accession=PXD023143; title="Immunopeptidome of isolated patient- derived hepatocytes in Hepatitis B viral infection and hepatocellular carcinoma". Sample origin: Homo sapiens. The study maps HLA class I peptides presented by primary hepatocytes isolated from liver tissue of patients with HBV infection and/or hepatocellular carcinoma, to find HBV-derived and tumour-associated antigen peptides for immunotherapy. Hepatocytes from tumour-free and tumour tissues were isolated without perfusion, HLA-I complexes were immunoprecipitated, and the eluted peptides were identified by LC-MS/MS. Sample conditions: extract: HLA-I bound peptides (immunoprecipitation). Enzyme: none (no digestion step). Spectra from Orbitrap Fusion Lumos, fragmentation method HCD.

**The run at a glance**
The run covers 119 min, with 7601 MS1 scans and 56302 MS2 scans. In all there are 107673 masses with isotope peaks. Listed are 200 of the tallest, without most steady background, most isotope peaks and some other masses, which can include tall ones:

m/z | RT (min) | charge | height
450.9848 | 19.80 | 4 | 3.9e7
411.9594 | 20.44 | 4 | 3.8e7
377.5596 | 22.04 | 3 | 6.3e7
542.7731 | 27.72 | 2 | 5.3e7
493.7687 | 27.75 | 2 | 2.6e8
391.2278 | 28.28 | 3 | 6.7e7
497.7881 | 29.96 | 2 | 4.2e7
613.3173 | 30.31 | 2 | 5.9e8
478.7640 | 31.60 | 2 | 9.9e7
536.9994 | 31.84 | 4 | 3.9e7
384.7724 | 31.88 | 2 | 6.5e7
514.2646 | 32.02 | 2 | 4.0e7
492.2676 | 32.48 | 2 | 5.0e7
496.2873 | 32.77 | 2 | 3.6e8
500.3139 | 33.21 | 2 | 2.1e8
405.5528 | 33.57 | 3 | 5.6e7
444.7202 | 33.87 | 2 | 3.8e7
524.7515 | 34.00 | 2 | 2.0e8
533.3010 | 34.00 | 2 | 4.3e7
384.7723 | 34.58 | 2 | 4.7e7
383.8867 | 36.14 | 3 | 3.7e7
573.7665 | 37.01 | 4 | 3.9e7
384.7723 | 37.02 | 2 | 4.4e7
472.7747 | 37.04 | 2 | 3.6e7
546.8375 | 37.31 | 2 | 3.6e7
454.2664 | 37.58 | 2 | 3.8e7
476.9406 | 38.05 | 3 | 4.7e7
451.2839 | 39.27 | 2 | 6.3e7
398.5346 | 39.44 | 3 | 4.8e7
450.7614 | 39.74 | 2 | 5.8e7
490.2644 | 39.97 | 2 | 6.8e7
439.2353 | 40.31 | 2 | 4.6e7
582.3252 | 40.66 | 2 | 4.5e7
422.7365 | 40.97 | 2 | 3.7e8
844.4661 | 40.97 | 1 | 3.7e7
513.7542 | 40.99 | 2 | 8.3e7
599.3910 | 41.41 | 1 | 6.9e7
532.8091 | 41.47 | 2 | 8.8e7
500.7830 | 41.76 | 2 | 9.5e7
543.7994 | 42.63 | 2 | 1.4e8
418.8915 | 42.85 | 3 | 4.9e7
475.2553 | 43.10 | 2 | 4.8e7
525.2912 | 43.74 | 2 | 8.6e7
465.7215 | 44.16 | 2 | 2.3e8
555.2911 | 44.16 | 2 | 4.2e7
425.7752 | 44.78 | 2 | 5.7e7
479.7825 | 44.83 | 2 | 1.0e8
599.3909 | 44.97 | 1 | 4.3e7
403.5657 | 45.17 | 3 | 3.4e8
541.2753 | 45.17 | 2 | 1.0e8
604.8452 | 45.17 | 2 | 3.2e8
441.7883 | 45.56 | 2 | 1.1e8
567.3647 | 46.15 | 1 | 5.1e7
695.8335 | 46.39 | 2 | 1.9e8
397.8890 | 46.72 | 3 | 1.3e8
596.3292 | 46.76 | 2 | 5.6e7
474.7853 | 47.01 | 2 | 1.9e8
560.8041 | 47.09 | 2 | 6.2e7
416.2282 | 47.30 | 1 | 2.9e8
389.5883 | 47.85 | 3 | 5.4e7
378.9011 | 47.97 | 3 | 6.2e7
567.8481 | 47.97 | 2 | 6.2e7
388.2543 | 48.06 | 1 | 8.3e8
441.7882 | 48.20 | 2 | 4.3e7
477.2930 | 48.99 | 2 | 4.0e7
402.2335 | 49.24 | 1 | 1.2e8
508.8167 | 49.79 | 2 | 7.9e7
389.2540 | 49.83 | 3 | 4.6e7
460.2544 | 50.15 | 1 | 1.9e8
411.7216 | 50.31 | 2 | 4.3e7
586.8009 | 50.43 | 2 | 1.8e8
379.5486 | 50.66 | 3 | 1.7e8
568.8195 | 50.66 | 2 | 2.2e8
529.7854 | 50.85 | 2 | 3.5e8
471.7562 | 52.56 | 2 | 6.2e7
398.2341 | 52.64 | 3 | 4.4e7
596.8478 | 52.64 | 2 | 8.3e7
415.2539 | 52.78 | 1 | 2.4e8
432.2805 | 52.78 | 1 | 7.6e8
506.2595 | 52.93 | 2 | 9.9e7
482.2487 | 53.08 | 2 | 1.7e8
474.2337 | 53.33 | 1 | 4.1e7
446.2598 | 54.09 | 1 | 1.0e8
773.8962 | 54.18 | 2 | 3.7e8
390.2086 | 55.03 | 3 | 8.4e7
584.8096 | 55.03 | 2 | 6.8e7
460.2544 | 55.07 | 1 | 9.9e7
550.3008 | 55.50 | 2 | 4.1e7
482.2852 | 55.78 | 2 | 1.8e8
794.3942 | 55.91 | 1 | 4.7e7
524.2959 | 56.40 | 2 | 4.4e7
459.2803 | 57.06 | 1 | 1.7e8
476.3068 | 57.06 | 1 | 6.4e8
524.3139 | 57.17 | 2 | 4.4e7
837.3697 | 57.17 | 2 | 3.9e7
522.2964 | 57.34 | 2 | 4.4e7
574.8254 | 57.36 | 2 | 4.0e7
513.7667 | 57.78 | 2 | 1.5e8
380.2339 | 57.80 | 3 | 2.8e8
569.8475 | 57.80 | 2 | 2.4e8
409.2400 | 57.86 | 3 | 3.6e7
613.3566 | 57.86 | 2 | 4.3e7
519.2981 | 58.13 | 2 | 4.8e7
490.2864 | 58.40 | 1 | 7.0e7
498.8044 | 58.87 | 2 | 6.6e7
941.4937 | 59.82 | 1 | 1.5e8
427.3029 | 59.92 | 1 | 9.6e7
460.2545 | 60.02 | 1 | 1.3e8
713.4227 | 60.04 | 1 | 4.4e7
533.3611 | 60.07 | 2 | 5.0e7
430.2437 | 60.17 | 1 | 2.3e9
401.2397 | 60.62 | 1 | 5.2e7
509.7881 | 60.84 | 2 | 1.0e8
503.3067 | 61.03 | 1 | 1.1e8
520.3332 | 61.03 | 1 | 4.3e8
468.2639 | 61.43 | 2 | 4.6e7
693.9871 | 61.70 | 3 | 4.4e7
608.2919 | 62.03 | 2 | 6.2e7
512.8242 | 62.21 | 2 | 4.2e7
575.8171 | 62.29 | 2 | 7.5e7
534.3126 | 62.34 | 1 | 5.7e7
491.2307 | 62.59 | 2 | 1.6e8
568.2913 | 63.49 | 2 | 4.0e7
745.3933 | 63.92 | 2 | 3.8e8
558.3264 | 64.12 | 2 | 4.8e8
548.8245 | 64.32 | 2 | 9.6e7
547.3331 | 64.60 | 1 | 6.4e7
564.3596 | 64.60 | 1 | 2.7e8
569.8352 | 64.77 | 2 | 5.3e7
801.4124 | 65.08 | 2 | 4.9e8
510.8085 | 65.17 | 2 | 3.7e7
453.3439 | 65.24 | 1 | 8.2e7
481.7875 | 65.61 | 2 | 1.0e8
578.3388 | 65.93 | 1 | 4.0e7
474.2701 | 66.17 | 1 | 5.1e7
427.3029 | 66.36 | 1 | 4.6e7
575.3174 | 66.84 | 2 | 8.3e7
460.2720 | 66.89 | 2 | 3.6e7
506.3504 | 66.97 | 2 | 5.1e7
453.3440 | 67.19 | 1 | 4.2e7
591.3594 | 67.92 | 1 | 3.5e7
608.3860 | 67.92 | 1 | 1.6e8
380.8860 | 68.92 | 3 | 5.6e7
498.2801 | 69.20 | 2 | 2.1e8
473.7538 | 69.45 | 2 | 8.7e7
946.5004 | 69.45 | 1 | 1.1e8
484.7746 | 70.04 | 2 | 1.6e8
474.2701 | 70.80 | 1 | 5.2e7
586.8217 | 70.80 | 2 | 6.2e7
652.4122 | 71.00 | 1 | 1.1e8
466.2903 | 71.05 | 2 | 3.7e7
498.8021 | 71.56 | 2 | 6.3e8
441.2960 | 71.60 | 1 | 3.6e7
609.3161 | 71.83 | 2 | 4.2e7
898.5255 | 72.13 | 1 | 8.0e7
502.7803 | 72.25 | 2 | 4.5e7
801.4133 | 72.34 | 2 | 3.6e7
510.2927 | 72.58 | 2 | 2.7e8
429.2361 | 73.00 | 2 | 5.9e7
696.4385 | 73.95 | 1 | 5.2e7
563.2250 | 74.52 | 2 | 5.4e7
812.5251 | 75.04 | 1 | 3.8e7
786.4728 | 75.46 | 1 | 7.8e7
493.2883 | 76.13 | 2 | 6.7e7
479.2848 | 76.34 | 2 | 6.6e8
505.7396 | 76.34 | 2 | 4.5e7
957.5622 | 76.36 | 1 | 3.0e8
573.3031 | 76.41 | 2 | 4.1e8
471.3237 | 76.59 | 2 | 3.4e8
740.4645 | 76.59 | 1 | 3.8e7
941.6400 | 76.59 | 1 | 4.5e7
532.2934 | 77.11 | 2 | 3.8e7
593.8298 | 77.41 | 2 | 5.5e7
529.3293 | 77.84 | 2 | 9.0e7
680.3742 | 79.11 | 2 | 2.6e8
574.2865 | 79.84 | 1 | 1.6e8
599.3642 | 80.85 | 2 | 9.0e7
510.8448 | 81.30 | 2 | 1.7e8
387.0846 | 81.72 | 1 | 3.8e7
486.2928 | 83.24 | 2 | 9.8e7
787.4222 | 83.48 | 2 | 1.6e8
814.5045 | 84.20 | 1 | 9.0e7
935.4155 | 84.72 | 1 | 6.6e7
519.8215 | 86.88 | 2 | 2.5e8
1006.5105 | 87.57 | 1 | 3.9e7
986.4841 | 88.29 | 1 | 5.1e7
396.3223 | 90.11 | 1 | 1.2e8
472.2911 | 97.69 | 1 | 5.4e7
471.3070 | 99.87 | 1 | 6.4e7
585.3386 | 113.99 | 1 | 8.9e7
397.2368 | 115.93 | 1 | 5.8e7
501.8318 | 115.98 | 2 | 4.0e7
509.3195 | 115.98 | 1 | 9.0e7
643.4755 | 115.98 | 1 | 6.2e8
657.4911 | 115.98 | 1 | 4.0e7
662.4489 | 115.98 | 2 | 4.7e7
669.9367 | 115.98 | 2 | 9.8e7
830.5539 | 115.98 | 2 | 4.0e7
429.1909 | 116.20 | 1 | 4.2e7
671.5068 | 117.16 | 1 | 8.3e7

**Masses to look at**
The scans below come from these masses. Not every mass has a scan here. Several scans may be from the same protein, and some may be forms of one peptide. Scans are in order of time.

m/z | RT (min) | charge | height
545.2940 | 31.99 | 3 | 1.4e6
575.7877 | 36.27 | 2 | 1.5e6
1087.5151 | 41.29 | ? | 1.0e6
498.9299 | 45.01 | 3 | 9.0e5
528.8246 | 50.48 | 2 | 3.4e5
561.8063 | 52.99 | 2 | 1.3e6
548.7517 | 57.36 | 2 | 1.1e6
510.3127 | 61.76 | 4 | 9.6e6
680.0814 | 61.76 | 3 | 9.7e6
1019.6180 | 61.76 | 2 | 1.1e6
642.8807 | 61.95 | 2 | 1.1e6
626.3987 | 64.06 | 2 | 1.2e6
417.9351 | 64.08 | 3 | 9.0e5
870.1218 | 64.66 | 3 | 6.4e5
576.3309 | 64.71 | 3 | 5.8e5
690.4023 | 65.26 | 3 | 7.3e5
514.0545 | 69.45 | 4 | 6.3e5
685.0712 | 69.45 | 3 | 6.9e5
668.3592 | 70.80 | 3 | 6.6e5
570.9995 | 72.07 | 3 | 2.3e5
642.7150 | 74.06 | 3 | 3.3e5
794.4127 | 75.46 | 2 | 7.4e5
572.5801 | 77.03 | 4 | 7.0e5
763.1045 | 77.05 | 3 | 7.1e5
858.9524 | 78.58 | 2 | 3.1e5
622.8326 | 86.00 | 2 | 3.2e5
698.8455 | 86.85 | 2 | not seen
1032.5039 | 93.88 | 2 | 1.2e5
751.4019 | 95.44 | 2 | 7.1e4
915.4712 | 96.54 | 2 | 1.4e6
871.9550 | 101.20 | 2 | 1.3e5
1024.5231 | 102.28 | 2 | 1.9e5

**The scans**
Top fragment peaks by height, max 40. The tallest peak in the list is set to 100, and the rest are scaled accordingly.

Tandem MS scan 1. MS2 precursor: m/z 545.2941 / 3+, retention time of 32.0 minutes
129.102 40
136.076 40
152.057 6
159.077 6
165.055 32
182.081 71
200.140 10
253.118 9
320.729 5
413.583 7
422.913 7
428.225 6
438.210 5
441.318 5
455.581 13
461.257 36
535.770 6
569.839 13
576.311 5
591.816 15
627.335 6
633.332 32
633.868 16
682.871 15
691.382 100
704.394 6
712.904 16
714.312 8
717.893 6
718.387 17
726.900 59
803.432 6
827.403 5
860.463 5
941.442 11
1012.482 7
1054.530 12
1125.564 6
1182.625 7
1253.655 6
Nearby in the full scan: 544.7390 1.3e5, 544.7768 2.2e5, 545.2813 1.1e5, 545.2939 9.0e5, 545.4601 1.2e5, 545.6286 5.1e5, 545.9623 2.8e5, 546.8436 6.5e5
Interpretation: AKKLNIARNEQDAY, probable, 90%
From: Acetyl-CoA acetyltransferase, mitochondrial (ACAT1, P24752)
Explained peaks:
129.102 40 unknown
136.076 40 immonium Y
152.057 6 unknown
159.077 6 unknown
165.055 32 unknown
182.081 71 y1
200.140 10 b2
253.118 9 y2
320.729 5 unknown
413.583 7 unknown
422.913 7 unknown
428.225 6 unknown
438.210 5 unknown
441.318 5 b4
455.581 13 unknown
461.257 36 unknown
535.770 6 unknown
569.839 13 b10(2+)
576.311 5 unknown
591.816 15 unknown
627.335 6 unknown
633.332 32 unknown
633.868 16 b11(2+)
682.871 15 b12-NH3(2+)
691.382 100 b12(2+)
704.394 6 unknown
712.904 16 unknown
714.312 8 unknown
717.893 6 b13-H2O(2+)
718.387 17 b13-NH3(2+)
726.900 59 b13(2+)
803.432 6 unknown
827.403 5 unknown
860.463 5 unknown
941.442 11 unknown
1012.482 7 unknown
1054.530 12 unknown
1125.564 6 unknown
1182.625 7 unknown
1253.655 6 unknown

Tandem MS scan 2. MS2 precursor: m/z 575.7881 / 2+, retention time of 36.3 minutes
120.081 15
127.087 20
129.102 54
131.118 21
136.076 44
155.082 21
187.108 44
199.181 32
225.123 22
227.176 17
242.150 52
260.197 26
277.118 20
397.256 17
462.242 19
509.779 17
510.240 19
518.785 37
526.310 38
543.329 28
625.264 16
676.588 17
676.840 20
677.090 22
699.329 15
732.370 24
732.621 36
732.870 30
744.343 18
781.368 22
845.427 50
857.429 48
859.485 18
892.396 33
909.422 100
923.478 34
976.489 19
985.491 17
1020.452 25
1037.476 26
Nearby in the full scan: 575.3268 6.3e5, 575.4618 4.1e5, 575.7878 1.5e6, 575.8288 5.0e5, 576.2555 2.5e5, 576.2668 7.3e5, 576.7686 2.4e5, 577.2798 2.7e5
Interpretation: IQQRPSM(+15.99)QF, confident, 99%
From: Protein zyg-11 homolog B (ZYG11B, Q9C0D3)
Explained peaks:
120.081 15 immonium F
127.087 20 unknown
129.102 54 unknown
131.118 21 unknown
136.076 44 unknown
155.082 21 unknown
187.108 44 unknown
199.181 32 unknown
225.123 22 b2-NH3
227.176 17 unknown
242.150 52 b2
260.197 26 unknown
277.118 20 y2-NH3
397.256 17 unknown
462.242 19 unknown
509.779 17 unknown
510.240 19 y8-H2O(2+)
518.785 37 unknown
526.310 38 b4
543.329 28 unknown
625.264 16 y5
676.588 17 unknown
676.840 20 unknown
677.090 22 unknown
699.329 15 unknown
732.370 24 unknown
732.621 36 unknown
732.870 30 unknown
744.343 18 unknown
781.368 22 y6
845.427 50 y7-CH4SO
857.429 48 b7
859.485 18 unknown
892.396 33 y7-NH3
909.422 100 y7
923.478 34 unknown
976.489 19 unknown
985.491 17 b8
1020.452 25 y8-NH3
1037.476 26 y8

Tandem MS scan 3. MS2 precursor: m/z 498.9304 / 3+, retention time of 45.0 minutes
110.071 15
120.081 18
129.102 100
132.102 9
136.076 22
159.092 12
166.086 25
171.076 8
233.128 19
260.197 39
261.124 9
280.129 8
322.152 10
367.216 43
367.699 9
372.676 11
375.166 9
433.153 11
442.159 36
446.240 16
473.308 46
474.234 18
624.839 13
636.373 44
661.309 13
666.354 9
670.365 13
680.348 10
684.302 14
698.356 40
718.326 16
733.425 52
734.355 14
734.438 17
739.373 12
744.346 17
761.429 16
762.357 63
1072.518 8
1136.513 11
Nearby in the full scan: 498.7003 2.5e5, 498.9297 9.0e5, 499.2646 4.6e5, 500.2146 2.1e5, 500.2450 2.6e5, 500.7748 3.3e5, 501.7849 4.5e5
Interpretation: VM(+15.99)NRGSTPYGGVKL, confident, 99%
From: Acetyl-CoA acetyltransferase, mitochondrial (ACAT1, P24752)
Explained peaks:
110.071 15 unknown
120.081 18 unknown
129.102 100 unknown
132.102 9 y1
136.076 22 immonium Y
159.092 12 unknown
166.086 25 unknown
171.076 8 unknown
233.128 19 int PY-CO
260.197 39 y2
261.124 9 int PY
280.129 8 unknown
322.152 10 b6-H2O(2+)
367.216 43 y7(2+)
367.699 9 unknown
372.676 11 b7-H2O(2+)
375.166 9 int PYGG
433.153 11 unknown
442.159 36 unknown
446.240 16 unknown
473.308 46 y5
474.234 18 int PYGGV
624.839 13 y12(2+)
636.373 44 y6
661.309 13 b6
666.354 9 y13-CH4SO(2+)
670.365 13 unknown
680.348 10 unknown
684.302 14 unknown
698.356 40 y13(2+)
718.326 16 unknown
733.425 52 y7
734.355 14 unknown
734.438 17 unknown
739.373 12 unknown
744.346 17 b7-H2O
761.429 16 unknown
762.357 63 b7
1072.518 8 b11-CH4SO
1136.513 11 b11

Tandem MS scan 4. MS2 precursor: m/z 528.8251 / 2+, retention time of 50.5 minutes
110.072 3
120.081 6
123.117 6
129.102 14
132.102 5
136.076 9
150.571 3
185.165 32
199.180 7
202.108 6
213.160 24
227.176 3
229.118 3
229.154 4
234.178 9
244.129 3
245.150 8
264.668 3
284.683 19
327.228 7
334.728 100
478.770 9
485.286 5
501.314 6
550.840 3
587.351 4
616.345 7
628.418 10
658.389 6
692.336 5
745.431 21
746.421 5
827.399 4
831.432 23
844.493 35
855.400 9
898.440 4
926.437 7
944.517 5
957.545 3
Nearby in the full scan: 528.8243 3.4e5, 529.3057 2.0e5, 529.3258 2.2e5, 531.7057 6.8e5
Interpretation: VIVSATRTPI, confident, 98%
From: Acetyl-CoA acetyltransferase, mitochondrial (ACAT1, P24752)
Explained peaks:
110.072 3 unknown
120.081 6 unknown
123.117 6 unknown
129.102 14 unknown
132.102 5 y1
136.076 9 unknown
150.571 3 unknown
185.165 32 a2
199.180 7 unknown
202.108 6 unknown
213.160 24 b2
227.176 3 unknown
229.118 3 unknown
229.154 4 y2
234.178 9 unknown
244.129 3 unknown
245.150 8 unknown
264.668 3 unknown
284.683 19 unknown
327.228 7 unknown
334.728 100 unknown
478.770 9 unknown
485.286 5 unknown
501.314 6 unknown
550.840 3 unknown
587.351 4 y5
616.345 7 unknown
628.418 10 unknown
658.389 6 y6
692.336 5 unknown
745.431 21 unknown
746.421 5 unknown
827.399 4 unknown
831.432 23 unknown
844.493 35 y8
855.400 9 unknown
898.440 4 unknown
926.437 7 unknown
944.517 5 unknown
957.545 3 unknown

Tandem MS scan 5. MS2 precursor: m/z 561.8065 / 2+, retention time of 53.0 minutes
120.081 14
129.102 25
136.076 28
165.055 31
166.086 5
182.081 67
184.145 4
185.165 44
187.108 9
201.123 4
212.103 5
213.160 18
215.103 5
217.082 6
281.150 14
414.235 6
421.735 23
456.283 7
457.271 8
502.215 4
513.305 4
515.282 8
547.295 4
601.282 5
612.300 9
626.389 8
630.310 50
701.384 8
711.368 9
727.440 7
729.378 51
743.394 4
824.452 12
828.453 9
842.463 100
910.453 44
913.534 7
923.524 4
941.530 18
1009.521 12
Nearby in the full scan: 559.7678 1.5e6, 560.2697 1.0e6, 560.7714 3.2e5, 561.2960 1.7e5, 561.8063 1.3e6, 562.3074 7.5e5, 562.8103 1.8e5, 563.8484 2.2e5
Interpretation: IVKDGLTDVY, confident, 99%
From: Acetyl-CoA acetyltransferase, mitochondrial (ACAT1, P24752)
Explained peaks:
120.081 14 unknown
129.102 25 unknown
136.076 28 immonium Y
165.055 31 unknown
166.086 5 unknown
182.081 67 y1
184.145 4 unknown
185.165 44 a2
187.108 9 int DV-CO
201.123 4 unknown
212.103 5 unknown
213.160 18 b2
215.103 5 int DV
217.082 6 int TD
281.150 14 y2
414.235 6 int KDGL
421.735 23 b8(2+)
456.283 7 b4
457.271 8 unknown
502.215 4 unknown
513.305 4 b5
515.282 8 unknown
547.295 4 unknown
601.282 5 unknown
612.300 9 unknown
626.389 8 b6
630.310 50 unknown
701.384 8 unknown
711.368 9 unknown
727.440 7 b7
729.378 51 unknown
743.394 4 unknown
824.452 12 b8-H2O
828.453 9 unknown
842.463 100 b8
910.453 44 y8
913.534 7 a9
923.524 4 b9-H2O
941.530 18 b9
1009.521 12 y9

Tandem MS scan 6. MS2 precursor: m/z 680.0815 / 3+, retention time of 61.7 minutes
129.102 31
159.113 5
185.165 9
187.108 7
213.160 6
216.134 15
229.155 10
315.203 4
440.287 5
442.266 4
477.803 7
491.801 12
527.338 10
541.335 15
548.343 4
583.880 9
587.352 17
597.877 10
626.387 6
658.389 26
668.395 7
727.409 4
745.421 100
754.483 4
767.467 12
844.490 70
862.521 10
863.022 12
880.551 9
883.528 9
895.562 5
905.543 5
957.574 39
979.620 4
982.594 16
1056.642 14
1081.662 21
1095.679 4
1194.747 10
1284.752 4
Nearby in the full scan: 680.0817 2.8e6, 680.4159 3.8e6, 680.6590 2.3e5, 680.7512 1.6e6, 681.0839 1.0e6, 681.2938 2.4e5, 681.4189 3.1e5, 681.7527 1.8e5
Relative to scan 4, this peptide measures about 981.59 Da heavier. The peaks in common include that scan's y2, y5, y6 and y8. Moved by the same mass: scan 4's b2 to 1194.747 (b11 here).
Interpretation: VSKPTLKEVVIVSATRTPI, confident, 99%
From: Acetyl-CoA acetyltransferase, mitochondrial (ACAT1, P24752)
Explained peaks:
129.102 31 unknown
159.113 5 a2
185.165 9 int VI-CO
187.108 7 b2
213.160 6 int VI
216.134 15 int SK
229.155 10 y2
315.203 4 b3
440.287 5 int KPTL
442.266 4 b8(2+)
477.803 7 unknown
491.801 12 b9(2+)
527.338 10 unknown
541.335 15 b10(2+)
548.343 4 unknown
583.880 9 unknown
587.352 17 y5
597.877 10 b11(2+)
626.387 6 b6
658.389 26 y6
668.395 7 int PTLKEV
727.409 4 y7-H2O
745.421 100 y7
754.483 4 b7
767.467 12 unknown
844.490 70 y8
862.521 10 y16(2+)
863.022 12 y16(2+)+i
880.551 9 unknown
883.528 9 b8
895.562 5 unknown
905.543 5 b17(2+)
957.574 39 y9
979.620 4 unknown
982.594 16 b9
1056.642 14 y10
1081.662 21 b10
1095.679 4 unknown
1194.747 10 b11
1284.752 4 y12

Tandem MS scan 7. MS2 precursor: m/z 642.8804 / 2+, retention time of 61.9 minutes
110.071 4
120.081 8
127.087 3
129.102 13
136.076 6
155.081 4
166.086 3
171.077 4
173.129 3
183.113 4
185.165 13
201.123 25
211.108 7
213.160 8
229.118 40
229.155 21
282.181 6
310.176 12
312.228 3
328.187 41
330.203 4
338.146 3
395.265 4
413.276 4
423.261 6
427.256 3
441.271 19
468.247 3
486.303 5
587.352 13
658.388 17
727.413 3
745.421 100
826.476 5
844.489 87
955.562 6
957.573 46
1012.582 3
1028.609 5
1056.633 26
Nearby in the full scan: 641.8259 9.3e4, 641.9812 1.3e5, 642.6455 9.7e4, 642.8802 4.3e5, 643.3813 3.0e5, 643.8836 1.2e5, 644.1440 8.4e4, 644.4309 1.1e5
Relative to scan 4, the neutral mass is about 228.11 Da heavier. The peaks in common include that scan's y2, y5, y6 and y8. Moved by the same mass: that scan's b2 to 441.271 (b4 here).
Interpretation: EVVIVSATRTPI, confident, 99%
From: Acetyl-CoA acetyltransferase, mitochondrial (ACAT1, P24752)
Explained peaks:
110.071 4 unknown
120.081 8 unknown
127.087 3 unknown
129.102 13 unknown
136.076 6 unknown
155.081 4 unknown
166.086 3 unknown
171.077 4 unknown
173.129 3 unknown
183.113 4 unknown
185.165 13 int VI-CO
201.123 25 a2
211.108 7 b2-H2O
213.160 8 int VI
229.118 40 b2
229.155 21 y2
282.181 6 unknown
310.176 12 b3-H2O
312.228 3 int VVI
328.187 41 b3
330.203 4 y3
338.146 3 unknown
395.265 4 unknown
413.276 4 a4
423.261 6 b4-H2O
427.256 3 unknown
441.271 19 b4
468.247 3 unknown
486.303 5 y4
587.352 13 y5
658.388 17 y6
727.413 3 y7-H2O
745.421 100 y7
826.476 5 y8-H2O
844.489 87 y8
955.562 6 b9
957.573 46 y9
1012.582 3 unknown
1028.609 5 unknown
1056.633 26 y10

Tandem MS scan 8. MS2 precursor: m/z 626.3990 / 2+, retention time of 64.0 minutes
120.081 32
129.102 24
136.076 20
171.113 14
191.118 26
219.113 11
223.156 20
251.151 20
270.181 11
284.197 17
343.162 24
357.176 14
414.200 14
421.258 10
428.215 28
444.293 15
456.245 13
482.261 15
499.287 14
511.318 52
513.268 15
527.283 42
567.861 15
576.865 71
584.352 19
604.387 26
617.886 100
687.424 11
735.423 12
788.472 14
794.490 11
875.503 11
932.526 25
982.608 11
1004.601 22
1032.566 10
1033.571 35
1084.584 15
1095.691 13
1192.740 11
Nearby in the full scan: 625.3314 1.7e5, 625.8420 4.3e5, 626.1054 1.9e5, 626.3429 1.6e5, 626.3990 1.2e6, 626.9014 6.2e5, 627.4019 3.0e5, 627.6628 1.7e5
Interpretation: RLNVTPLARIV, confident, 99%
From: Acetyl-CoA acetyltransferase, mitochondrial (ACAT1, P24752)
Explained peaks:
120.081 32 unknown
129.102 24 unknown
136.076 20 unknown
171.113 14 unknown
191.118 26 unknown
219.113 11 unknown
223.156 20 unknown
251.151 20 unknown
270.181 11 unknown
284.197 17 unknown
343.162 24 unknown
357.176 14 unknown
414.200 14 unknown
421.258 10 unknown
428.215 28 unknown
444.293 15 unknown
456.245 13 unknown
482.261 15 unknown
499.287 14 unknown
511.318 52 b9(2+)
513.268 15 unknown
527.283 42 unknown
567.861 15 b10(2+)
576.865 71 unknown
584.352 19 b5
604.387 26 unknown
617.886 100 parent-NH3(2+)
687.424 11 unknown
735.423 12 unknown
788.472 14 unknown
794.490 11 b7
875.503 11 unknown
932.526 25 unknown
982.608 11 y9
1004.601 22 b9-NH3
1032.566 10 unknown
1033.571 35 unknown
1084.584 15 unknown
1095.691 13 y10
1192.740 11 unknown

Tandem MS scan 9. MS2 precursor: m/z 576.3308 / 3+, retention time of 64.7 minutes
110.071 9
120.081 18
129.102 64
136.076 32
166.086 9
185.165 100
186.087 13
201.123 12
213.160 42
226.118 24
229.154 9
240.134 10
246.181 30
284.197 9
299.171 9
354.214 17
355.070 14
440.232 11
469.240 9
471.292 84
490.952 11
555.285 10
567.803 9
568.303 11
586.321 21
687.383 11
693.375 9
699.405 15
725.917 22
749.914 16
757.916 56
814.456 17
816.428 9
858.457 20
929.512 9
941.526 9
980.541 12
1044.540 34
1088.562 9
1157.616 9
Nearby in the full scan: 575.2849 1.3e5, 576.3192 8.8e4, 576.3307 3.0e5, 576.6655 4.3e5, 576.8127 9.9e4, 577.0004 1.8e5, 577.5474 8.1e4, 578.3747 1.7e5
Interpretation: VLANIKM(+15.99)LEIDPQKV, confident, 99%
From: Acetyl-CoA acetyltransferase, mitochondrial (ACAT1, P24752)
Explained peaks:
110.071 9 unknown
120.081 18 unknown
129.102 64 unknown
136.076 32 unknown
166.086 9 unknown
185.165 100 a2
186.087 13 int AN
201.123 12 unknown
213.160 42 b2
226.118 24 int PQ
229.154 9 y2-NH3
240.134 10 unknown
246.181 30 y2
284.197 9 b3
299.171 9 int LAN
354.214 17 int PQK
355.070 14 unknown
440.232 11 unknown
469.240 9 int DPQK
471.292 84 y4
490.952 11 unknown
555.285 10 unknown
567.803 9 unknown
568.303 11 y5-H2O
586.321 21 y5
687.383 11 unknown
693.375 9 unknown
699.405 15 y6
725.917 22 y13-CH4SO(2+)
749.914 16 unknown
757.916 56 y13(2+)
814.456 17 y14(2+)
816.428 9 unknown
858.457 20 unknown
929.512 9 unknown
941.526 9 y8
980.541 12 unknown
1044.540 34 unknown
1088.562 9 y9
1157.616 9 unknown

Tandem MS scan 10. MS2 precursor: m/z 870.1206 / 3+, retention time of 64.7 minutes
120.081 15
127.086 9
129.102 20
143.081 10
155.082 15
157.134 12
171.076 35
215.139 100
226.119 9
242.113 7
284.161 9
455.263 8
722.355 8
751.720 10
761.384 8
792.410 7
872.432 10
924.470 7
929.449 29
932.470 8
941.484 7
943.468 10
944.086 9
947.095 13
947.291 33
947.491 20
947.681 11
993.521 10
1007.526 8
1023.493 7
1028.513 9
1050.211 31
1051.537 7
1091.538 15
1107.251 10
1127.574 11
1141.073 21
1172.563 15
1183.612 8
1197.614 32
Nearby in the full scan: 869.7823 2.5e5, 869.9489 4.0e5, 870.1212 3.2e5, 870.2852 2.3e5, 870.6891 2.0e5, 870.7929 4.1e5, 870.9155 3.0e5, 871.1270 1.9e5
Interpretation: AINSYTRSKAAWEAGKFGNEVIPV, possible, 60%
From: Acetyl-CoA acetyltransferase, mitochondrial (ACAT1, P24752), if the peptide is right
Explained peaks:
120.081 15 immonium F
127.086 9 unknown
129.102 20 unknown
143.081 10 unknown
155.082 15 unknown
157.134 12 a2
171.076 35 unknown
215.139 100 y2
226.119 9 unknown
242.113 7 unknown
284.161 9 unknown
455.263 8 unknown
722.355 8 unknown
751.720 10 unknown
761.384 8 unknown
792.410 7 unknown
872.432 10 unknown
924.470 7 unknown
929.449 29 unknown
932.470 8 unknown
941.484 7 b17(2+)
943.468 10 unknown
944.086 9 unknown
947.095 13 unknown
947.291 33 unknown
947.491 20 unknown
947.681 11 unknown
993.521 10 unknown
1007.526 8 unknown
1023.493 7 unknown
1028.513 9 unknown
1050.211 31 unknown
1051.537 7 unknown
1091.538 15 b20(2+)
1107.251 10 unknown
1127.574 11 unknown
1141.073 21 b21(2+)
1172.563 15 unknown
1183.612 8 unknown
1197.614 32 b22(2+)

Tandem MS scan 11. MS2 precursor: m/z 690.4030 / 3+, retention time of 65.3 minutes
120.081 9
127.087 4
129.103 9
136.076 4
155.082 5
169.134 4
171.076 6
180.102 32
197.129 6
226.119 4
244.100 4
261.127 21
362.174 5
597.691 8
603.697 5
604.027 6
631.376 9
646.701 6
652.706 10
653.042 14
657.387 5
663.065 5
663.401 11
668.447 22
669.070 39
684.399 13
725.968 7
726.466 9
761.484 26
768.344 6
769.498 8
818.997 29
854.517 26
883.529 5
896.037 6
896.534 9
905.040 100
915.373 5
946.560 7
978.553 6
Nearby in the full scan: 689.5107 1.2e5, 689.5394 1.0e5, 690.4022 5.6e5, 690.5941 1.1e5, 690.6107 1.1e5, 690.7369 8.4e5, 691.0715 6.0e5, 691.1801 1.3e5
Interpretation: LM(+15.99)TADAAKRLNVTPLARIV, probable, 90%
From: Acetyl-CoA acetyltransferase, mitochondrial (ACAT1, P24752)
Explained peaks:
120.081 9 unknown
127.087 4 unknown
129.103 9 unknown
136.076 4 unknown
155.082 5 unknown
169.134 4 unknown
171.076 6 unknown
180.102 32 unknown
197.129 6 b2-CH4SO
226.119 4 unknown
244.100 4 unknown
261.127 21 b2
362.174 5 b3
597.691 8 unknown
603.697 5 y17(3+)
604.027 6 y17(3+)+i
631.376 9 unknown
646.701 6 unknown
652.706 10 y18(3+)
653.042 14 y18(3+)+i
657.387 5 unknown
663.065 5 unknown
663.401 11 unknown
668.447 22 y6
669.070 39 parent-CH4SO(3+)
684.399 13 parent-H2O(3+)
725.968 7 y13(2+)
726.466 9 y13(2+)+i
761.484 26 y14(2+)
768.344 6 unknown
769.498 8 y7
818.997 29 y15(2+)
854.517 26 y16(2+)
883.529 5 unknown
896.037 6 y17-H2O(2+)
896.534 9 y17-NH3(2+)
905.040 100 y17(2+)
915.373 5 unknown
946.560 7 y18-CH4SO(2+)
978.553 6 y18(2+)

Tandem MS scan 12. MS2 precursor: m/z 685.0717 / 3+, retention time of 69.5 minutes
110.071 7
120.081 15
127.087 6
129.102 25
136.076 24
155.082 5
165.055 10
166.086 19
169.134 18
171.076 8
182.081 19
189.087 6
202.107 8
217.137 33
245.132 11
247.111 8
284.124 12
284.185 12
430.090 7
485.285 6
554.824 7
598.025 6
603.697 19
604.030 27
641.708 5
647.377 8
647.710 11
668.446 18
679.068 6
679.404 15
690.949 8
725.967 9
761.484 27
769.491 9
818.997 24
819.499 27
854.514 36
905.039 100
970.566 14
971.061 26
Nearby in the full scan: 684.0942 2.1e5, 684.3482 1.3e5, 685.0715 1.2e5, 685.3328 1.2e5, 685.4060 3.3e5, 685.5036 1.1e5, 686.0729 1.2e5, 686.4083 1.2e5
Against scan 11, the neutral mass is about 15.99 Da lighter. The peaks in common include that scan's y6, y7, y13(2+), y14(2+), y15(2+), y16(2+), y17(2+) and y17(3+). Moved by the same mass, divided by the ion's charge: that scan's b2 to 245.132, y18(2+) to 970.566, y18(3+) to 647.377.
Interpretation: LMTADAAKRLNVTPLARIV, probable, 90%
From: Acetyl-CoA acetyltransferase, mitochondrial (ACAT1, P24752)
Explained peaks:
110.071 7 unknown
120.081 15 unknown
127.087 6 unknown
129.102 25 unknown
136.076 24 unknown
155.082 5 unknown
165.055 10 unknown
166.086 19 unknown
169.134 18 unknown
171.076 8 unknown
182.081 19 unknown
189.087 6 unknown
202.107 8 unknown
217.137 33 a2
245.132 11 b2
247.111 8 unknown
284.124 12 unknown
284.185 12 unknown
430.090 7 unknown
485.285 6 unknown
554.824 7 unknown
598.025 6 unknown
603.697 19 y17(3+)
604.030 27 y17(3+)+i
641.708 5 unknown
647.377 8 y18(3+)
647.710 11 y18(3+)+i
668.446 18 y6
679.068 6 parent-H2O(3+)
679.404 15 unknown
690.949 8 unknown
725.967 9 y13(2+)
761.484 27 y14(2+)
769.491 9 y7
818.997 24 y15(2+)
819.499 27 y15(2+)+i
854.514 36 y16(2+)
905.039 100 y17(2+)
970.566 14 y18(2+)
971.061 26 y18(2+)+i

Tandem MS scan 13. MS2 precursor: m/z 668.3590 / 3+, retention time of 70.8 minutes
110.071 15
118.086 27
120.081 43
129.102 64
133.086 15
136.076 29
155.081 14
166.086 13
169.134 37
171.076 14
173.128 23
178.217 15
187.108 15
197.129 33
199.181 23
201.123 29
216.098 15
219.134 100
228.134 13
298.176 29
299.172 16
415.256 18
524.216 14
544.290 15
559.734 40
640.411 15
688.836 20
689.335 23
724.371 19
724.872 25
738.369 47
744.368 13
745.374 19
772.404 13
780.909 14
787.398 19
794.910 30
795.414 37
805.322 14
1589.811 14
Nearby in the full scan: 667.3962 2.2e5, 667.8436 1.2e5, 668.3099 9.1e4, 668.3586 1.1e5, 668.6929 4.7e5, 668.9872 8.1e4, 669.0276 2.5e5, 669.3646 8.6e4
Interpretation: SKAAWEAGKFGNEVIPVTV, probable, 90%
From: Acetyl-CoA acetyltransferase, mitochondrial (ACAT1, P24752)
Explained peaks:
110.071 15 unknown
118.086 27 y1
120.081 43 immonium F
129.102 64 unknown
133.086 15 unknown
136.076 29 unknown
155.081 14 unknown
166.086 13 unknown
169.134 37 unknown
171.076 14 unknown
173.128 23 unknown
178.217 15 unknown
187.108 15 unknown
197.129 33 unknown
199.181 23 unknown
201.123 29 y2-H2O
216.098 15 unknown
219.134 100 y2
228.134 13 unknown
298.176 29 int PVT
299.172 16 unknown
415.256 18 y4
524.216 14 unknown
544.290 15 b5
559.734 40 unknown
640.411 15 unknown
688.836 20 b13(2+)
689.335 23 b13(2+)+i
724.371 19 unknown
724.872 25 unknown
738.369 47 b14(2+)
744.368 13 b7
745.374 19 unknown
772.404 13 unknown
780.909 14 unknown
787.398 19 unknown
794.910 30 b15(2+)
795.414 37 b15(2+)+i
805.322 14 unknown
1589.811 14 unknown

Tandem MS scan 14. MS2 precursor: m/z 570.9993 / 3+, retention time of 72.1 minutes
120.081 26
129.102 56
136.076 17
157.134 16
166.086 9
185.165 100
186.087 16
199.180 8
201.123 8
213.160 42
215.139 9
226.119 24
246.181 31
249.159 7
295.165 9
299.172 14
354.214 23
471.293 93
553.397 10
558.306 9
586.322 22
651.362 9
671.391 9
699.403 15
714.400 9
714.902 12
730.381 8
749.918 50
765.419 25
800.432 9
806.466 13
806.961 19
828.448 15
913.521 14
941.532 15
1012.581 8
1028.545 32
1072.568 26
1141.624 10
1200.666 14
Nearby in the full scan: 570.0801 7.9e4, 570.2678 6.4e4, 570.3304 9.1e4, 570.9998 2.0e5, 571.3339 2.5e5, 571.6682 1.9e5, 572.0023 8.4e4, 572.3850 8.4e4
Compared with scan 9, the neutral mass is about 15.99 Da lighter. Recurring here: that scan's b2, y2, y4, y5, y6 and y8. Shifted by that mass, divided by the ion's charge: that scan's y9 to 1072.568, y13(2+) to 749.918, y14(2+) to 806.466.
Interpretation: VLANIKMLEIDPQKV, confident, 99%
From: Acetyl-CoA acetyltransferase, mitochondrial (ACAT1, P24752)
Explained peaks:
120.081 26 unknown
129.102 56 unknown
136.076 17 unknown
157.134 16 unknown
166.086 9 unknown
185.165 100 a2
186.087 16 int AN
199.180 8 unknown
201.123 8 unknown
213.160 42 b2
215.139 9 unknown
226.119 24 int PQ
246.181 31 y2
249.159 7 unknown
295.165 9 unknown
299.172 14 int LAN
354.214 23 int PQK
471.293 93 y4
553.397 10 unknown
558.306 9 unknown
586.322 22 y5
651.362 9 unknown
671.391 9 unknown
699.403 15 y6
714.400 9 y12(2+)
714.902 12 y12(2+)+i
730.381 8 unknown
749.918 50 y13(2+)
765.419 25 unknown
800.432 9 unknown
806.466 13 y14(2+)
806.961 19 y14(2+)+i
828.448 15 y7
913.521 14 unknown
941.532 15 y8
1012.581 8 b9
1028.545 32 unknown
1072.568 26 y9
1141.624 10 unknown
1200.666 14 y10

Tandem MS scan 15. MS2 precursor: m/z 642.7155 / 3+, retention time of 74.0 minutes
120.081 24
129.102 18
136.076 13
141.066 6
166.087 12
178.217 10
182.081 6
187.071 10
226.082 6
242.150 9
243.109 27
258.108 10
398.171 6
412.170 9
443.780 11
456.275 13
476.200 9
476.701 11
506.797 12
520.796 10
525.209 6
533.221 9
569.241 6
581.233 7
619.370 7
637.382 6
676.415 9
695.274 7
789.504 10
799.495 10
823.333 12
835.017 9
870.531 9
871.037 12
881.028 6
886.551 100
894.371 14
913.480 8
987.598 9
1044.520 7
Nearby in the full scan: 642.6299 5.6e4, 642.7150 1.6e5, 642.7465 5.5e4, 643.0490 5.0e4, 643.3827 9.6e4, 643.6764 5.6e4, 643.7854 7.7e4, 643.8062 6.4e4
Interpretation: ADAAKRLNVTPLARIVAF, probable, 90%
From: Acetyl-CoA acetyltransferase, mitochondrial (ACAT1, P24752)
Explained peaks:
120.081 24 immonium F
129.102 18 unknown
136.076 13 unknown
141.066 6 unknown
166.087 12 y1
178.217 10 unknown
182.081 6 unknown
187.071 10 b2
226.082 6 unknown
242.150 9 unknown
243.109 27 unknown
258.108 10 b3
398.171 6 unknown
412.170 9 unknown
443.780 11 y8(2+)
456.275 13 unknown
476.200 9 unknown
476.701 11 unknown
506.797 12 unknown
520.796 10 b10(2+)
525.209 6 unknown
533.221 9 unknown
569.241 6 unknown
581.233 7 unknown
619.370 7 unknown
637.382 6 unknown
676.415 9 y6
695.274 7 unknown
789.504 10 y7
799.495 10 y14(2+)
823.333 12 unknown
835.017 9 y15(2+)
870.531 9 y16(2+)
871.037 12 y16(2+)+i
881.028 6 b17(2+)
886.551 100 y8
894.371 14 unknown
913.480 8 unknown
987.598 9 y9
1044.520 7 unknown

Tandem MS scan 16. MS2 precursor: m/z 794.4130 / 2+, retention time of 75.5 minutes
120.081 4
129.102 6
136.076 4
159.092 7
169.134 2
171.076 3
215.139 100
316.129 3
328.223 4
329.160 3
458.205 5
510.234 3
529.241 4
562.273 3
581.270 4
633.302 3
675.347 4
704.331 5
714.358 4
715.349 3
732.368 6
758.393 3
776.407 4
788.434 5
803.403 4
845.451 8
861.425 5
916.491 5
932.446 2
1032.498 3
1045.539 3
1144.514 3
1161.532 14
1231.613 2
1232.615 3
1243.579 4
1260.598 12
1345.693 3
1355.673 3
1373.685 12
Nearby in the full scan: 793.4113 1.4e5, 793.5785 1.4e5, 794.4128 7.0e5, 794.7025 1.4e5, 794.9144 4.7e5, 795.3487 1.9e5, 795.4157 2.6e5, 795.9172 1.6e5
Interpretation: AAWEAGKFGNEVIPV, confident, 99%
From: Acetyl-CoA acetyltransferase, mitochondrial (ACAT1, P24752)
Explained peaks:
120.081 4 immonium F
129.102 6 unknown
136.076 4 unknown
159.092 7 immonium W
169.134 2 unknown
171.076 3 unknown
215.139 100 y2
316.129 3 int WE
328.223 4 y3
329.160 3 b3
458.205 5 b4
510.234 3 unknown
529.241 4 b5
562.273 3 unknown
581.270 4 b11(2+)
633.302 3 unknown
675.347 4 unknown
704.331 5 unknown
714.358 4 b7
715.349 3 unknown
732.368 6 unknown
758.393 3 unknown
776.407 4 unknown
788.434 5 unknown
803.403 4 unknown
845.451 8 unknown
861.425 5 b8
916.491 5 unknown
932.446 2 unknown
1032.498 3 b10
1045.539 3 unknown
1144.514 3 b11-NH3
1161.532 14 b11
1231.613 2 unknown
1232.615 3 unknown
1243.579 4 b12-NH3
1260.598 12 b12
1345.693 3 a13
1355.673 3 b13-H2O
1373.685 12 b13

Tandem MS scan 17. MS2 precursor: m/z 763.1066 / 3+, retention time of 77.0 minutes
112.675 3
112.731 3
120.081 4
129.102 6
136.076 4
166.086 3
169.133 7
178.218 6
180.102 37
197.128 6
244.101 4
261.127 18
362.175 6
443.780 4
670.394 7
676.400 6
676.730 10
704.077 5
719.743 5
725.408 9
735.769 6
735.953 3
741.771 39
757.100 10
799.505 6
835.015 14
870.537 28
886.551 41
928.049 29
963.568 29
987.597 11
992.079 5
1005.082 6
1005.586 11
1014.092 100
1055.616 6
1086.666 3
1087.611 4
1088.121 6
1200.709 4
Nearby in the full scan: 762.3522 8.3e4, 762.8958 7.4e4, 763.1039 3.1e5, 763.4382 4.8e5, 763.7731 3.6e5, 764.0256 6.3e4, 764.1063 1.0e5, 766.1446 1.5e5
Relative to scan 11, this peptide measures about 218.11 Da heavier. The peaks in common include scan 11's b2 and b3. Shifted by that mass, divided by the ion's charge: that scan's y6 to 886.551 (y8 here), y7 to 987.597 (y9 here), y13(2+) to 835.015 (y15(2+) here), y14(2+) to 870.537 (y16(2+) here), y15(2+) to 928.049 (y17(2+) here).
Interpretation: LM(+15.99)TADAAKRLNVTPLARIVAF, confident, 99%
From: Acetyl-CoA acetyltransferase, mitochondrial (ACAT1, P24752)
Explained peaks:
112.675 3 unknown
112.731 3 unknown
120.081 4 immonium F
129.102 6 unknown
136.076 4 unknown
166.086 3 y1
169.133 7 unknown
178.218 6 unknown
180.102 37 unknown
197.128 6 b2-CH4SO
244.101 4 unknown
261.127 18 b2
362.175 6 b3
443.780 4 y8(2+)
670.394 7 unknown
676.400 6 y19(3+)
676.730 10 y19(3+)+i
704.077 5 unknown
719.743 5 unknown
725.408 9 y20(3+)
735.769 6 unknown
735.953 3 unknown
741.771 39 parent-CH4SO(3+)
757.100 10 parent-H2O(3+)
799.505 6 y14(2+)
835.015 14 y15(2+)
870.537 28 y16(2+)
886.551 41 y8
928.049 29 y17(2+)
963.568 29 y18(2+)
987.597 11 y9
992.079 5 unknown
1005.082 6 y19-H2O(2+)
1005.586 11 y19-NH3(2+)
1014.092 100 y19(2+)
1055.616 6 unknown
1086.666 3 y10
1087.611 4 unknown
1088.121 6 unknown
1200.709 4 y11

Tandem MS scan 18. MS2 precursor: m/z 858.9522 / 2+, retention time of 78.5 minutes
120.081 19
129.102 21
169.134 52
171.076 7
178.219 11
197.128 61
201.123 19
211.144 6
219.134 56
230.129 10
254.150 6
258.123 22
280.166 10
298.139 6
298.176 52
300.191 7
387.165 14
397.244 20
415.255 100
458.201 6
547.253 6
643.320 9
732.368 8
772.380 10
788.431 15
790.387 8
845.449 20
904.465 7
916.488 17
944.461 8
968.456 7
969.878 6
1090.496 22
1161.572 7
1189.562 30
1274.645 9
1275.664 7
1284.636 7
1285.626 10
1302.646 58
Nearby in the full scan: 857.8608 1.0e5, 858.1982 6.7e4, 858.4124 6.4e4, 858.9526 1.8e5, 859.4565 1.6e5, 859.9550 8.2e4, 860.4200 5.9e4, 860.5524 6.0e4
Against scan 13, this peptide measures about 286.17 Da lighter. The peaks in common include scan 13's y2 and y4. Shifted by that mass: that scan's b5 to 258.123 (b2 here), b7 to 458.201 (b4 here).
Interpretation: AWEAGKFGNEVIPVTV, confident, 99%
From: Acetyl-CoA acetyltransferase, mitochondrial (ACAT1, P24752)
Explained peaks:
120.081 19 immonium F
129.102 21 unknown
169.134 52 int PV-CO
171.076 7 unknown
178.219 11 unknown
197.128 61 int PV
201.123 19 y2-H2O
211.144 6 int IP
219.134 56 y2
230.129 10 a2
254.150 6 unknown
258.123 22 b2
280.166 10 int PVT-H2O
298.139 6 unknown
298.176 52 int PVT
300.191 7 y3-H2O
387.165 14 b3
397.244 20 y4-H2O
415.255 100 y4
458.201 6 b4
547.253 6 unknown
643.320 9 b6
732.368 8 unknown
772.380 10 b7-H2O
788.431 15 unknown
790.387 8 b7
845.449 20 unknown
904.465 7 unknown
916.488 17 unknown
944.461 8 unknown
968.456 7 unknown
969.878 6 unknown
1090.496 22 b10
1161.572 7 a11
1189.562 30 b11
1274.645 9 a12
1275.664 7 unknown
1284.636 7 b12-H2O
1285.626 10 b12-NH3
1302.646 58 b12

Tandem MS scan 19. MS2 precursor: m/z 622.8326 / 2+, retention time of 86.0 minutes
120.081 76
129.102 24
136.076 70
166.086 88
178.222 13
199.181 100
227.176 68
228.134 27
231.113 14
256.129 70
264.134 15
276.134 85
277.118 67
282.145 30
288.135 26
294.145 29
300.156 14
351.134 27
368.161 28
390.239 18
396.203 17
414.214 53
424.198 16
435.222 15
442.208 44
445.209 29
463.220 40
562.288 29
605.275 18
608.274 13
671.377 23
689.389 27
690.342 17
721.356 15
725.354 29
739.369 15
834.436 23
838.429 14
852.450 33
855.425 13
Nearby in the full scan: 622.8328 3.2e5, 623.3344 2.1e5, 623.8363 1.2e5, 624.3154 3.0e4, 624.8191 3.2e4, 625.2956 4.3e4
Interpretation: IIYPTTYVQF, confident, 99%
From: Myeloid-associated differentiation marker (MYADM, Q96S97)
Explained peaks:
120.081 76 immonium F
129.102 24 unknown
136.076 70 immonium Y
166.086 88 y1
178.222 13 unknown
199.181 100 a2
227.176 68 b2
228.134 27 int VQ
231.113 14 unknown
256.129 70 unknown
264.134 15 unknown
276.134 85 y2-H2O
277.118 67 y2-NH3
282.145 30 int PTT-H2O
288.135 26 unknown
294.145 29 y2
300.156 14 int PTT
351.134 27 unknown
368.161 28 unknown
390.239 18 b3
396.203 17 unknown
414.214 53 unknown
424.198 16 unknown
435.222 15 unknown
442.208 44 unknown
445.209 29 unknown
463.220 40 int YPTT
562.288 29 int PTTYV
605.275 18 unknown
608.274 13 unknown
671.377 23 b6-H2O
689.389 27 b6
690.342 17 int PTTYVQ
721.356 15 unknown
725.354 29 unknown
739.369 15 unknown
834.436 23 b7-H2O
838.429 14 unknown
852.450 33 b7
855.425 13 y7

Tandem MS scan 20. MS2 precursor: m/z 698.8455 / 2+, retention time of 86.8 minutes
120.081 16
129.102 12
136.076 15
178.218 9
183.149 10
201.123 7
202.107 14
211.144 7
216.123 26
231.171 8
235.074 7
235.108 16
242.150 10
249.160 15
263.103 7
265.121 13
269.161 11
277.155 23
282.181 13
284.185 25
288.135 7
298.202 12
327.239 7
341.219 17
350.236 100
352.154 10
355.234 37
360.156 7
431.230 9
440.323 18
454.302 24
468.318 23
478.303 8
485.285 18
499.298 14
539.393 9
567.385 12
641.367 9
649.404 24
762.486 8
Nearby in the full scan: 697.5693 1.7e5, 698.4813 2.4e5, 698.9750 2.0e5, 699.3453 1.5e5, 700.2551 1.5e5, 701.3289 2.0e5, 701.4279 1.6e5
Interpretation: DFPIAPVYAASM(+15.99)V, probable, 90%
From: Acetyl-CoA acetyltransferase, mitochondrial (ACAT1, P24752)
Explained peaks:
120.081 16 immonium F
129.102 12 unknown
136.076 15 immonium Y
178.218 9 unknown
183.149 10 unknown
201.123 7 y2-CH4SO
202.107 14 unknown
211.144 7 unknown
216.123 26 unknown
231.171 8 unknown
235.074 7 unknown
235.108 16 a2
242.150 10 unknown
249.160 15 unknown
263.103 7 b2
265.121 13 y2
269.161 11 unknown
277.155 23 unknown
282.181 13 unknown
284.185 25 unknown
288.135 7 unknown
298.202 12 unknown
327.239 7 unknown
341.219 17 unknown
350.236 100 unknown
352.154 10 y3
355.234 37 unknown
360.156 7 b3
431.230 9 unknown
440.323 18 unknown
454.302 24 unknown
468.318 23 unknown
478.303 8 unknown
485.285 18 unknown
499.298 14 unknown
539.393 9 unknown
567.385 12 unknown
641.367 9 unknown
649.404 24 unknown
762.486 8 unknown

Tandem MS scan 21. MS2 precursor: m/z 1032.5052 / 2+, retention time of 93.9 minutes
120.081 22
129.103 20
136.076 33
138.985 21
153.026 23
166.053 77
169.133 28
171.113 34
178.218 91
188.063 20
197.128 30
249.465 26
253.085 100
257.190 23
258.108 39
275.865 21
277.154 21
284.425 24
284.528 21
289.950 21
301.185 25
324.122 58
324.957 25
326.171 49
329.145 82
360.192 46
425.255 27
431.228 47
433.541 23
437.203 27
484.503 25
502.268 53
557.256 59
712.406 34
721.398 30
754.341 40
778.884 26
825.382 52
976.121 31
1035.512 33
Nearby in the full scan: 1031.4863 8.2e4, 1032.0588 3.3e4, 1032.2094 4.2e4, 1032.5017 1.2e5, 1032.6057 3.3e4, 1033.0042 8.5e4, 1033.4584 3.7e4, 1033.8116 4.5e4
Interpretation: ADAAVEPIDFPIAPVYAASM(+15.99), probable, 90%
From: Acetyl-CoA acetyltransferase, mitochondrial (ACAT1, P24752)
Explained peaks:
120.081 22 immonium F
129.103 20 unknown
136.076 33 immonium Y
138.985 21 unknown
153.026 23 unknown
166.053 77 y1
169.133 28 int PV-CO
171.113 34 int AV
178.218 91 unknown
188.063 20 unknown
197.128 30 int PV
249.465 26 unknown
253.085 100 y2
257.190 23 unknown
258.108 39 b3
275.865 21 unknown
277.154 21 unknown
284.425 24 unknown
284.528 21 unknown
289.950 21 unknown
301.185 25 unknown
324.122 58 y3
324.957 25 unknown
326.171 49 int VEP
329.145 82 b4
360.192 46 int PVY
425.255 27 unknown
431.228 47 int APVY
433.541 23 unknown
437.203 27 unknown
484.503 25 unknown
502.268 53 int PVYAA
557.256 59 b6
712.406 34 unknown
721.398 30 unknown
754.341 40 y7
778.884 26 unknown
825.382 52 y8
976.121 31 unknown
1035.512 33 y10

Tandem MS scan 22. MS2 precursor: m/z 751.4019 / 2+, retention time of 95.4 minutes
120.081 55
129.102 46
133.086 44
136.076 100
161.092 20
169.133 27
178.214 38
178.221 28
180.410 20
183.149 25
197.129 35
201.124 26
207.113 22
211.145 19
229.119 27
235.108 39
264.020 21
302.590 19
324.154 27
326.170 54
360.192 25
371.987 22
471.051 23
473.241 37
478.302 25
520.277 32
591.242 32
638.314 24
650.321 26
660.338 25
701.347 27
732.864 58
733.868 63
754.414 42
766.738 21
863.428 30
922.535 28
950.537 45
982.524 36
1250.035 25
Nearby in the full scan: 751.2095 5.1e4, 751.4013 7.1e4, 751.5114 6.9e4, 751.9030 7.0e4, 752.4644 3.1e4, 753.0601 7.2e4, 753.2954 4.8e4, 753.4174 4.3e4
Interpretation: VEPIDFPIAPVYAA, probable, 90%
From: Acetyl-CoA acetyltransferase, mitochondrial (ACAT1, P24752)
Explained peaks:
120.081 55 immonium F
129.102 46 unknown
133.086 44 unknown
136.076 100 immonium Y
161.092 20 y2
169.133 27 unknown
178.214 38 unknown
178.221 28 unknown
180.410 20 unknown
183.149 25 unknown
197.129 35 unknown
201.124 26 a2
207.113 22 unknown
211.145 19 unknown
229.119 27 b2
235.108 39 unknown
264.020 21 unknown
302.590 19 unknown
324.154 27 y3
326.170 54 b3
360.192 25 int PVY
371.987 22 unknown
471.051 23 unknown
473.241 37 int PIDF
478.302 25 int PIAPV
520.277 32 y5
591.242 32 unknown
638.314 24 unknown
650.321 26 unknown
660.338 25 unknown
701.347 27 b6
732.864 58 unknown
733.868 63 unknown
754.414 42 unknown
766.738 21 unknown
863.428 30 unknown
922.535 28 unknown
950.537 45 unknown
982.524 36 b9
1250.035 25 unknown

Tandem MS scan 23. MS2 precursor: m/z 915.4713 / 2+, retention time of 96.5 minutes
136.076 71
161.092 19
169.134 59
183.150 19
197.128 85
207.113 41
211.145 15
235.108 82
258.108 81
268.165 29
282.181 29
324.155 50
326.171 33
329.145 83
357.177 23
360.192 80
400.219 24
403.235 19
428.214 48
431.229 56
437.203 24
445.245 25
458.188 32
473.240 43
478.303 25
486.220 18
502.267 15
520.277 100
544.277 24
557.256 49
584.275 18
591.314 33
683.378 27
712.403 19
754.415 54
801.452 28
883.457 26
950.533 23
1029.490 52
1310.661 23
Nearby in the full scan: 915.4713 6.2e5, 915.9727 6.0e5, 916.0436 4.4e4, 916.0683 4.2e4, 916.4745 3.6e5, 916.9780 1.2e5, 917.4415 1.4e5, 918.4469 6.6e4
Against scan 22, this peptide measures about 328.14 Da heavier. Recurring here: scan 22's y2, y3 and y5. Moved by the same mass: that scan's b2 to 557.256 (b6 here), b6 to 1029.490 (b10 here), b9 to 1310.661 (b13 here).
Interpretation: ADAAVEPIDFPIAPVYAA, confident, 99%
From: Acetyl-CoA acetyltransferase, mitochondrial (ACAT1, P24752)
Explained peaks:
136.076 71 immonium Y
161.092 19 y2
169.134 59 unknown
183.150 19 unknown
197.128 85 unknown
207.113 41 unknown
211.145 15 unknown
235.108 82 unknown
258.108 81 b3
268.165 29 int APV
282.181 29 int PIA
324.155 50 y3
326.171 33 int VEP
329.145 83 b4
357.177 23 int DAAV
360.192 80 int PVY
400.219 24 a5
403.235 19 unknown
428.214 48 b5
431.229 56 int APVY
437.203 24 unknown
445.245 25 unknown
458.188 32 unknown
473.240 43 int PIDF
478.303 25 int PIAPV
486.220 18 unknown
502.267 15 unknown
520.277 100 y5
544.277 24 unknown
557.256 49 b6
584.275 18 unknown
591.314 33 y6
683.378 27 int PIDFPI
712.403 19 unknown
754.415 54 unknown
801.452 28 y8
883.457 26 unknown
950.533 23 unknown
1029.490 52 b10
1310.661 23 b13

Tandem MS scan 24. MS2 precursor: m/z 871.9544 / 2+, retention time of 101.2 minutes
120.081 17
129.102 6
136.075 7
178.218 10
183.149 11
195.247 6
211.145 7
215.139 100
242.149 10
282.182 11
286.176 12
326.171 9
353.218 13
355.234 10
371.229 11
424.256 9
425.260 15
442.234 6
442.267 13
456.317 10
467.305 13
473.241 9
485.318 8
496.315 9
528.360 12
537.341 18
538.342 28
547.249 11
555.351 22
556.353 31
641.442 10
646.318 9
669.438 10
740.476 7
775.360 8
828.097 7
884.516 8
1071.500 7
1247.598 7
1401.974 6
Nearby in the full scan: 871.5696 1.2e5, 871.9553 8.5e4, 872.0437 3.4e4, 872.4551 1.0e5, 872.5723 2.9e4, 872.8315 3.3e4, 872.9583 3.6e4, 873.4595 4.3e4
Interpretation: AFADAAVEPIDFPIAPV, probable, 90%
From: Acetyl-CoA acetyltransferase, mitochondrial (ACAT1, P24752)
Explained peaks:
120.081 17 immonium F
129.102 6 unknown
136.075 7 unknown
178.218 10 unknown
183.149 11 unknown
195.247 6 unknown
211.145 7 unknown
215.139 100 y2
242.149 10 int AAV
282.182 11 int PIA
286.176 12 y3
326.171 9 int VEP
353.218 13 unknown
355.234 10 unknown
371.229 11 unknown
424.256 9 unknown
425.260 15 unknown
442.234 6 unknown
442.267 13 unknown
456.317 10 unknown
467.305 13 unknown
473.241 9 int PIDF
485.318 8 unknown
496.315 9 y5
528.360 12 unknown
537.341 18 unknown
538.342 28 unknown
547.249 11 b6
555.351 22 unknown
556.353 31 unknown
641.442 10 unknown
646.318 9 b7
669.438 10 unknown
740.476 7 unknown
775.360 8 b8
828.097 7 unknown
884.516 8 unknown
1071.500 7 unknown
1247.598 7 b12
1401.974 6 unknown

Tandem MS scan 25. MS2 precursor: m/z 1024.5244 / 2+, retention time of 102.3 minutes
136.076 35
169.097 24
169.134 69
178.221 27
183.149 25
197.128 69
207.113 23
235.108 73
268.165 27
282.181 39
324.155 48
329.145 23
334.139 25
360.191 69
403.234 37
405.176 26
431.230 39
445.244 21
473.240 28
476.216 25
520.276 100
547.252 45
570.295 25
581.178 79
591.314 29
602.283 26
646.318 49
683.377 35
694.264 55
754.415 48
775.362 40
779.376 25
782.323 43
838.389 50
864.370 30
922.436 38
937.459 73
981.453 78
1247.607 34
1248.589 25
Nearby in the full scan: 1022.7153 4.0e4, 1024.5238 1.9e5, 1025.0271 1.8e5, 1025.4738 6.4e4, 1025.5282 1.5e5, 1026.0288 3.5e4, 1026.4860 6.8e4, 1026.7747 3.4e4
Relative to scan 23, the neutral mass is about 218.11 Da heavier. Recurring here: that scan's y3, y5 and y6. Shifted by that mass: that scan's b3 to 476.216 (b5 here), b4 to 547.252 (b6 here), b5 to 646.318 (b7 here), b6 to 775.362 (b8 here), b10 to 1247.607 (b12 here).
Interpretation: AFADAAVEPIDFPIAPVYAA, probable, 90%
From: Acetyl-CoA acetyltransferase, mitochondrial (ACAT1, P24752)
Explained peaks:
136.076 35 immonium Y
169.097 24 unknown
169.134 69 unknown
178.221 27 unknown
183.149 25 unknown
197.128 69 unknown
207.113 23 unknown
235.108 73 unknown
268.165 27 int APV
282.181 39 int PIA
324.155 48 y3
329.145 23 int ADAA
334.139 25 int FAD
360.191 69 int PVY
403.234 37 unknown
405.176 26 b4
431.230 39 int APVY
445.244 21 unknown
473.240 28 int PIDF
476.216 25 b5
520.276 100 y5
547.252 45 b6
570.295 25 int PIDFP
581.178 79 unknown
591.314 29 y6
602.283 26 unknown
646.318 49 b7
683.377 35 int PIDFPI
694.264 55 unknown
754.415 48 unknown
775.362 40 b8
779.376 25 unknown
782.323 43 unknown
838.389 50 unknown
864.370 30 unknown
922.436 38 unknown
937.459 73 unknown
981.453 78 unknown
1247.607 34 b12
1248.589 25 unknown

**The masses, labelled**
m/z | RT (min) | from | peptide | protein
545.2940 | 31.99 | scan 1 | AKKLNIARNEQDAY | ACAT1
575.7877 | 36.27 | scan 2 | IQQRPSM(+15.99)QF | ZYG11B
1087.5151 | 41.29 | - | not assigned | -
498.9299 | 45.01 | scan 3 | VM(+15.99)NRGSTPYGGVKL | ACAT1
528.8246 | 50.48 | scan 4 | VIVSATRTPI | ACAT1
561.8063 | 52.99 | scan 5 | IVKDGLTDVY | ACAT1
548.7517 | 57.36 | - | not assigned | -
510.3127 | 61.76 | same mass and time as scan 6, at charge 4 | VSKPTLKEVVIVSATRTPI | ACAT1
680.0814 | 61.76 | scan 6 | VSKPTLKEVVIVSATRTPI | ACAT1
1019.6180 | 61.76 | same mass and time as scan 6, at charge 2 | VSKPTLKEVVIVSATRTPI | ACAT1
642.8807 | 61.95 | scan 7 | EVVIVSATRTPI | ACAT1
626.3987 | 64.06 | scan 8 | RLNVTPLARIV | ACAT1
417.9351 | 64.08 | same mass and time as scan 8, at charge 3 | RLNVTPLARIV | ACAT1
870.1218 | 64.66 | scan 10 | AINSYTRSKAAWEAGKFGNEVIPV (uncertain) | ACAT1, if the peptide is right
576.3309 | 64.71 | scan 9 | VLANIKM(+15.99)LEIDPQKV | ACAT1
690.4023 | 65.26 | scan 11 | LM(+15.99)TADAAKRLNVTPLARIV | ACAT1
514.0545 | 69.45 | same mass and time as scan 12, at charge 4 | LMTADAAKRLNVTPLARIV | ACAT1
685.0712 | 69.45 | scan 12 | LMTADAAKRLNVTPLARIV | ACAT1
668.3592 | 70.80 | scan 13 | SKAAWEAGKFGNEVIPVTV | ACAT1
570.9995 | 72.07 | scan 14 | VLANIKMLEIDPQKV | ACAT1
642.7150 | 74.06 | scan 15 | ADAAKRLNVTPLARIVAF | ACAT1
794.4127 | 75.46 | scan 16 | AAWEAGKFGNEVIPV | ACAT1
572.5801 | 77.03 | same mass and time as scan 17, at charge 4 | LM(+15.99)TADAAKRLNVTPLARIVAF | ACAT1
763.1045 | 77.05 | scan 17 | LM(+15.99)TADAAKRLNVTPLARIVAF | ACAT1
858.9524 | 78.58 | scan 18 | AWEAGKFGNEVIPVTV | ACAT1
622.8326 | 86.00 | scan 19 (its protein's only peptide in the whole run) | IIYPTTYVQF | MYADM (rests on one peptide)
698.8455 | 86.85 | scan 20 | DFPIAPVYAASM(+15.99)V | ACAT1
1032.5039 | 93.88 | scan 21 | ADAAVEPIDFPIAPVYAASM(+15.99) | ACAT1
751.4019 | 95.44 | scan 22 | VEPIDFPIAPVYAA | ACAT1
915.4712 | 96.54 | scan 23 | ADAAVEPIDFPIAPVYAA | ACAT1
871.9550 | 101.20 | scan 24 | AFADAAVEPIDFPIAPV | ACAT1
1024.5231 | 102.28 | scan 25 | AFADAAVEPIDFPIAPVYAA | ACAT1

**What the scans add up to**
- Scans 1, 3, 4, 5, 6, 7, 8, 9, 11, 12, 13, 14, 15, 16, 17, 18, 20, 21, 22, 23, 24 and 25: 20 peptides of Acetyl-CoA acetyltransferase, mitochondrial (ACAT1, P24752). These scans cover residues 34-52, 162-175, 179-188, 201-214, 222-240, 295-336 and 360-374 of its 427 residues. Scan 10 may belong here too.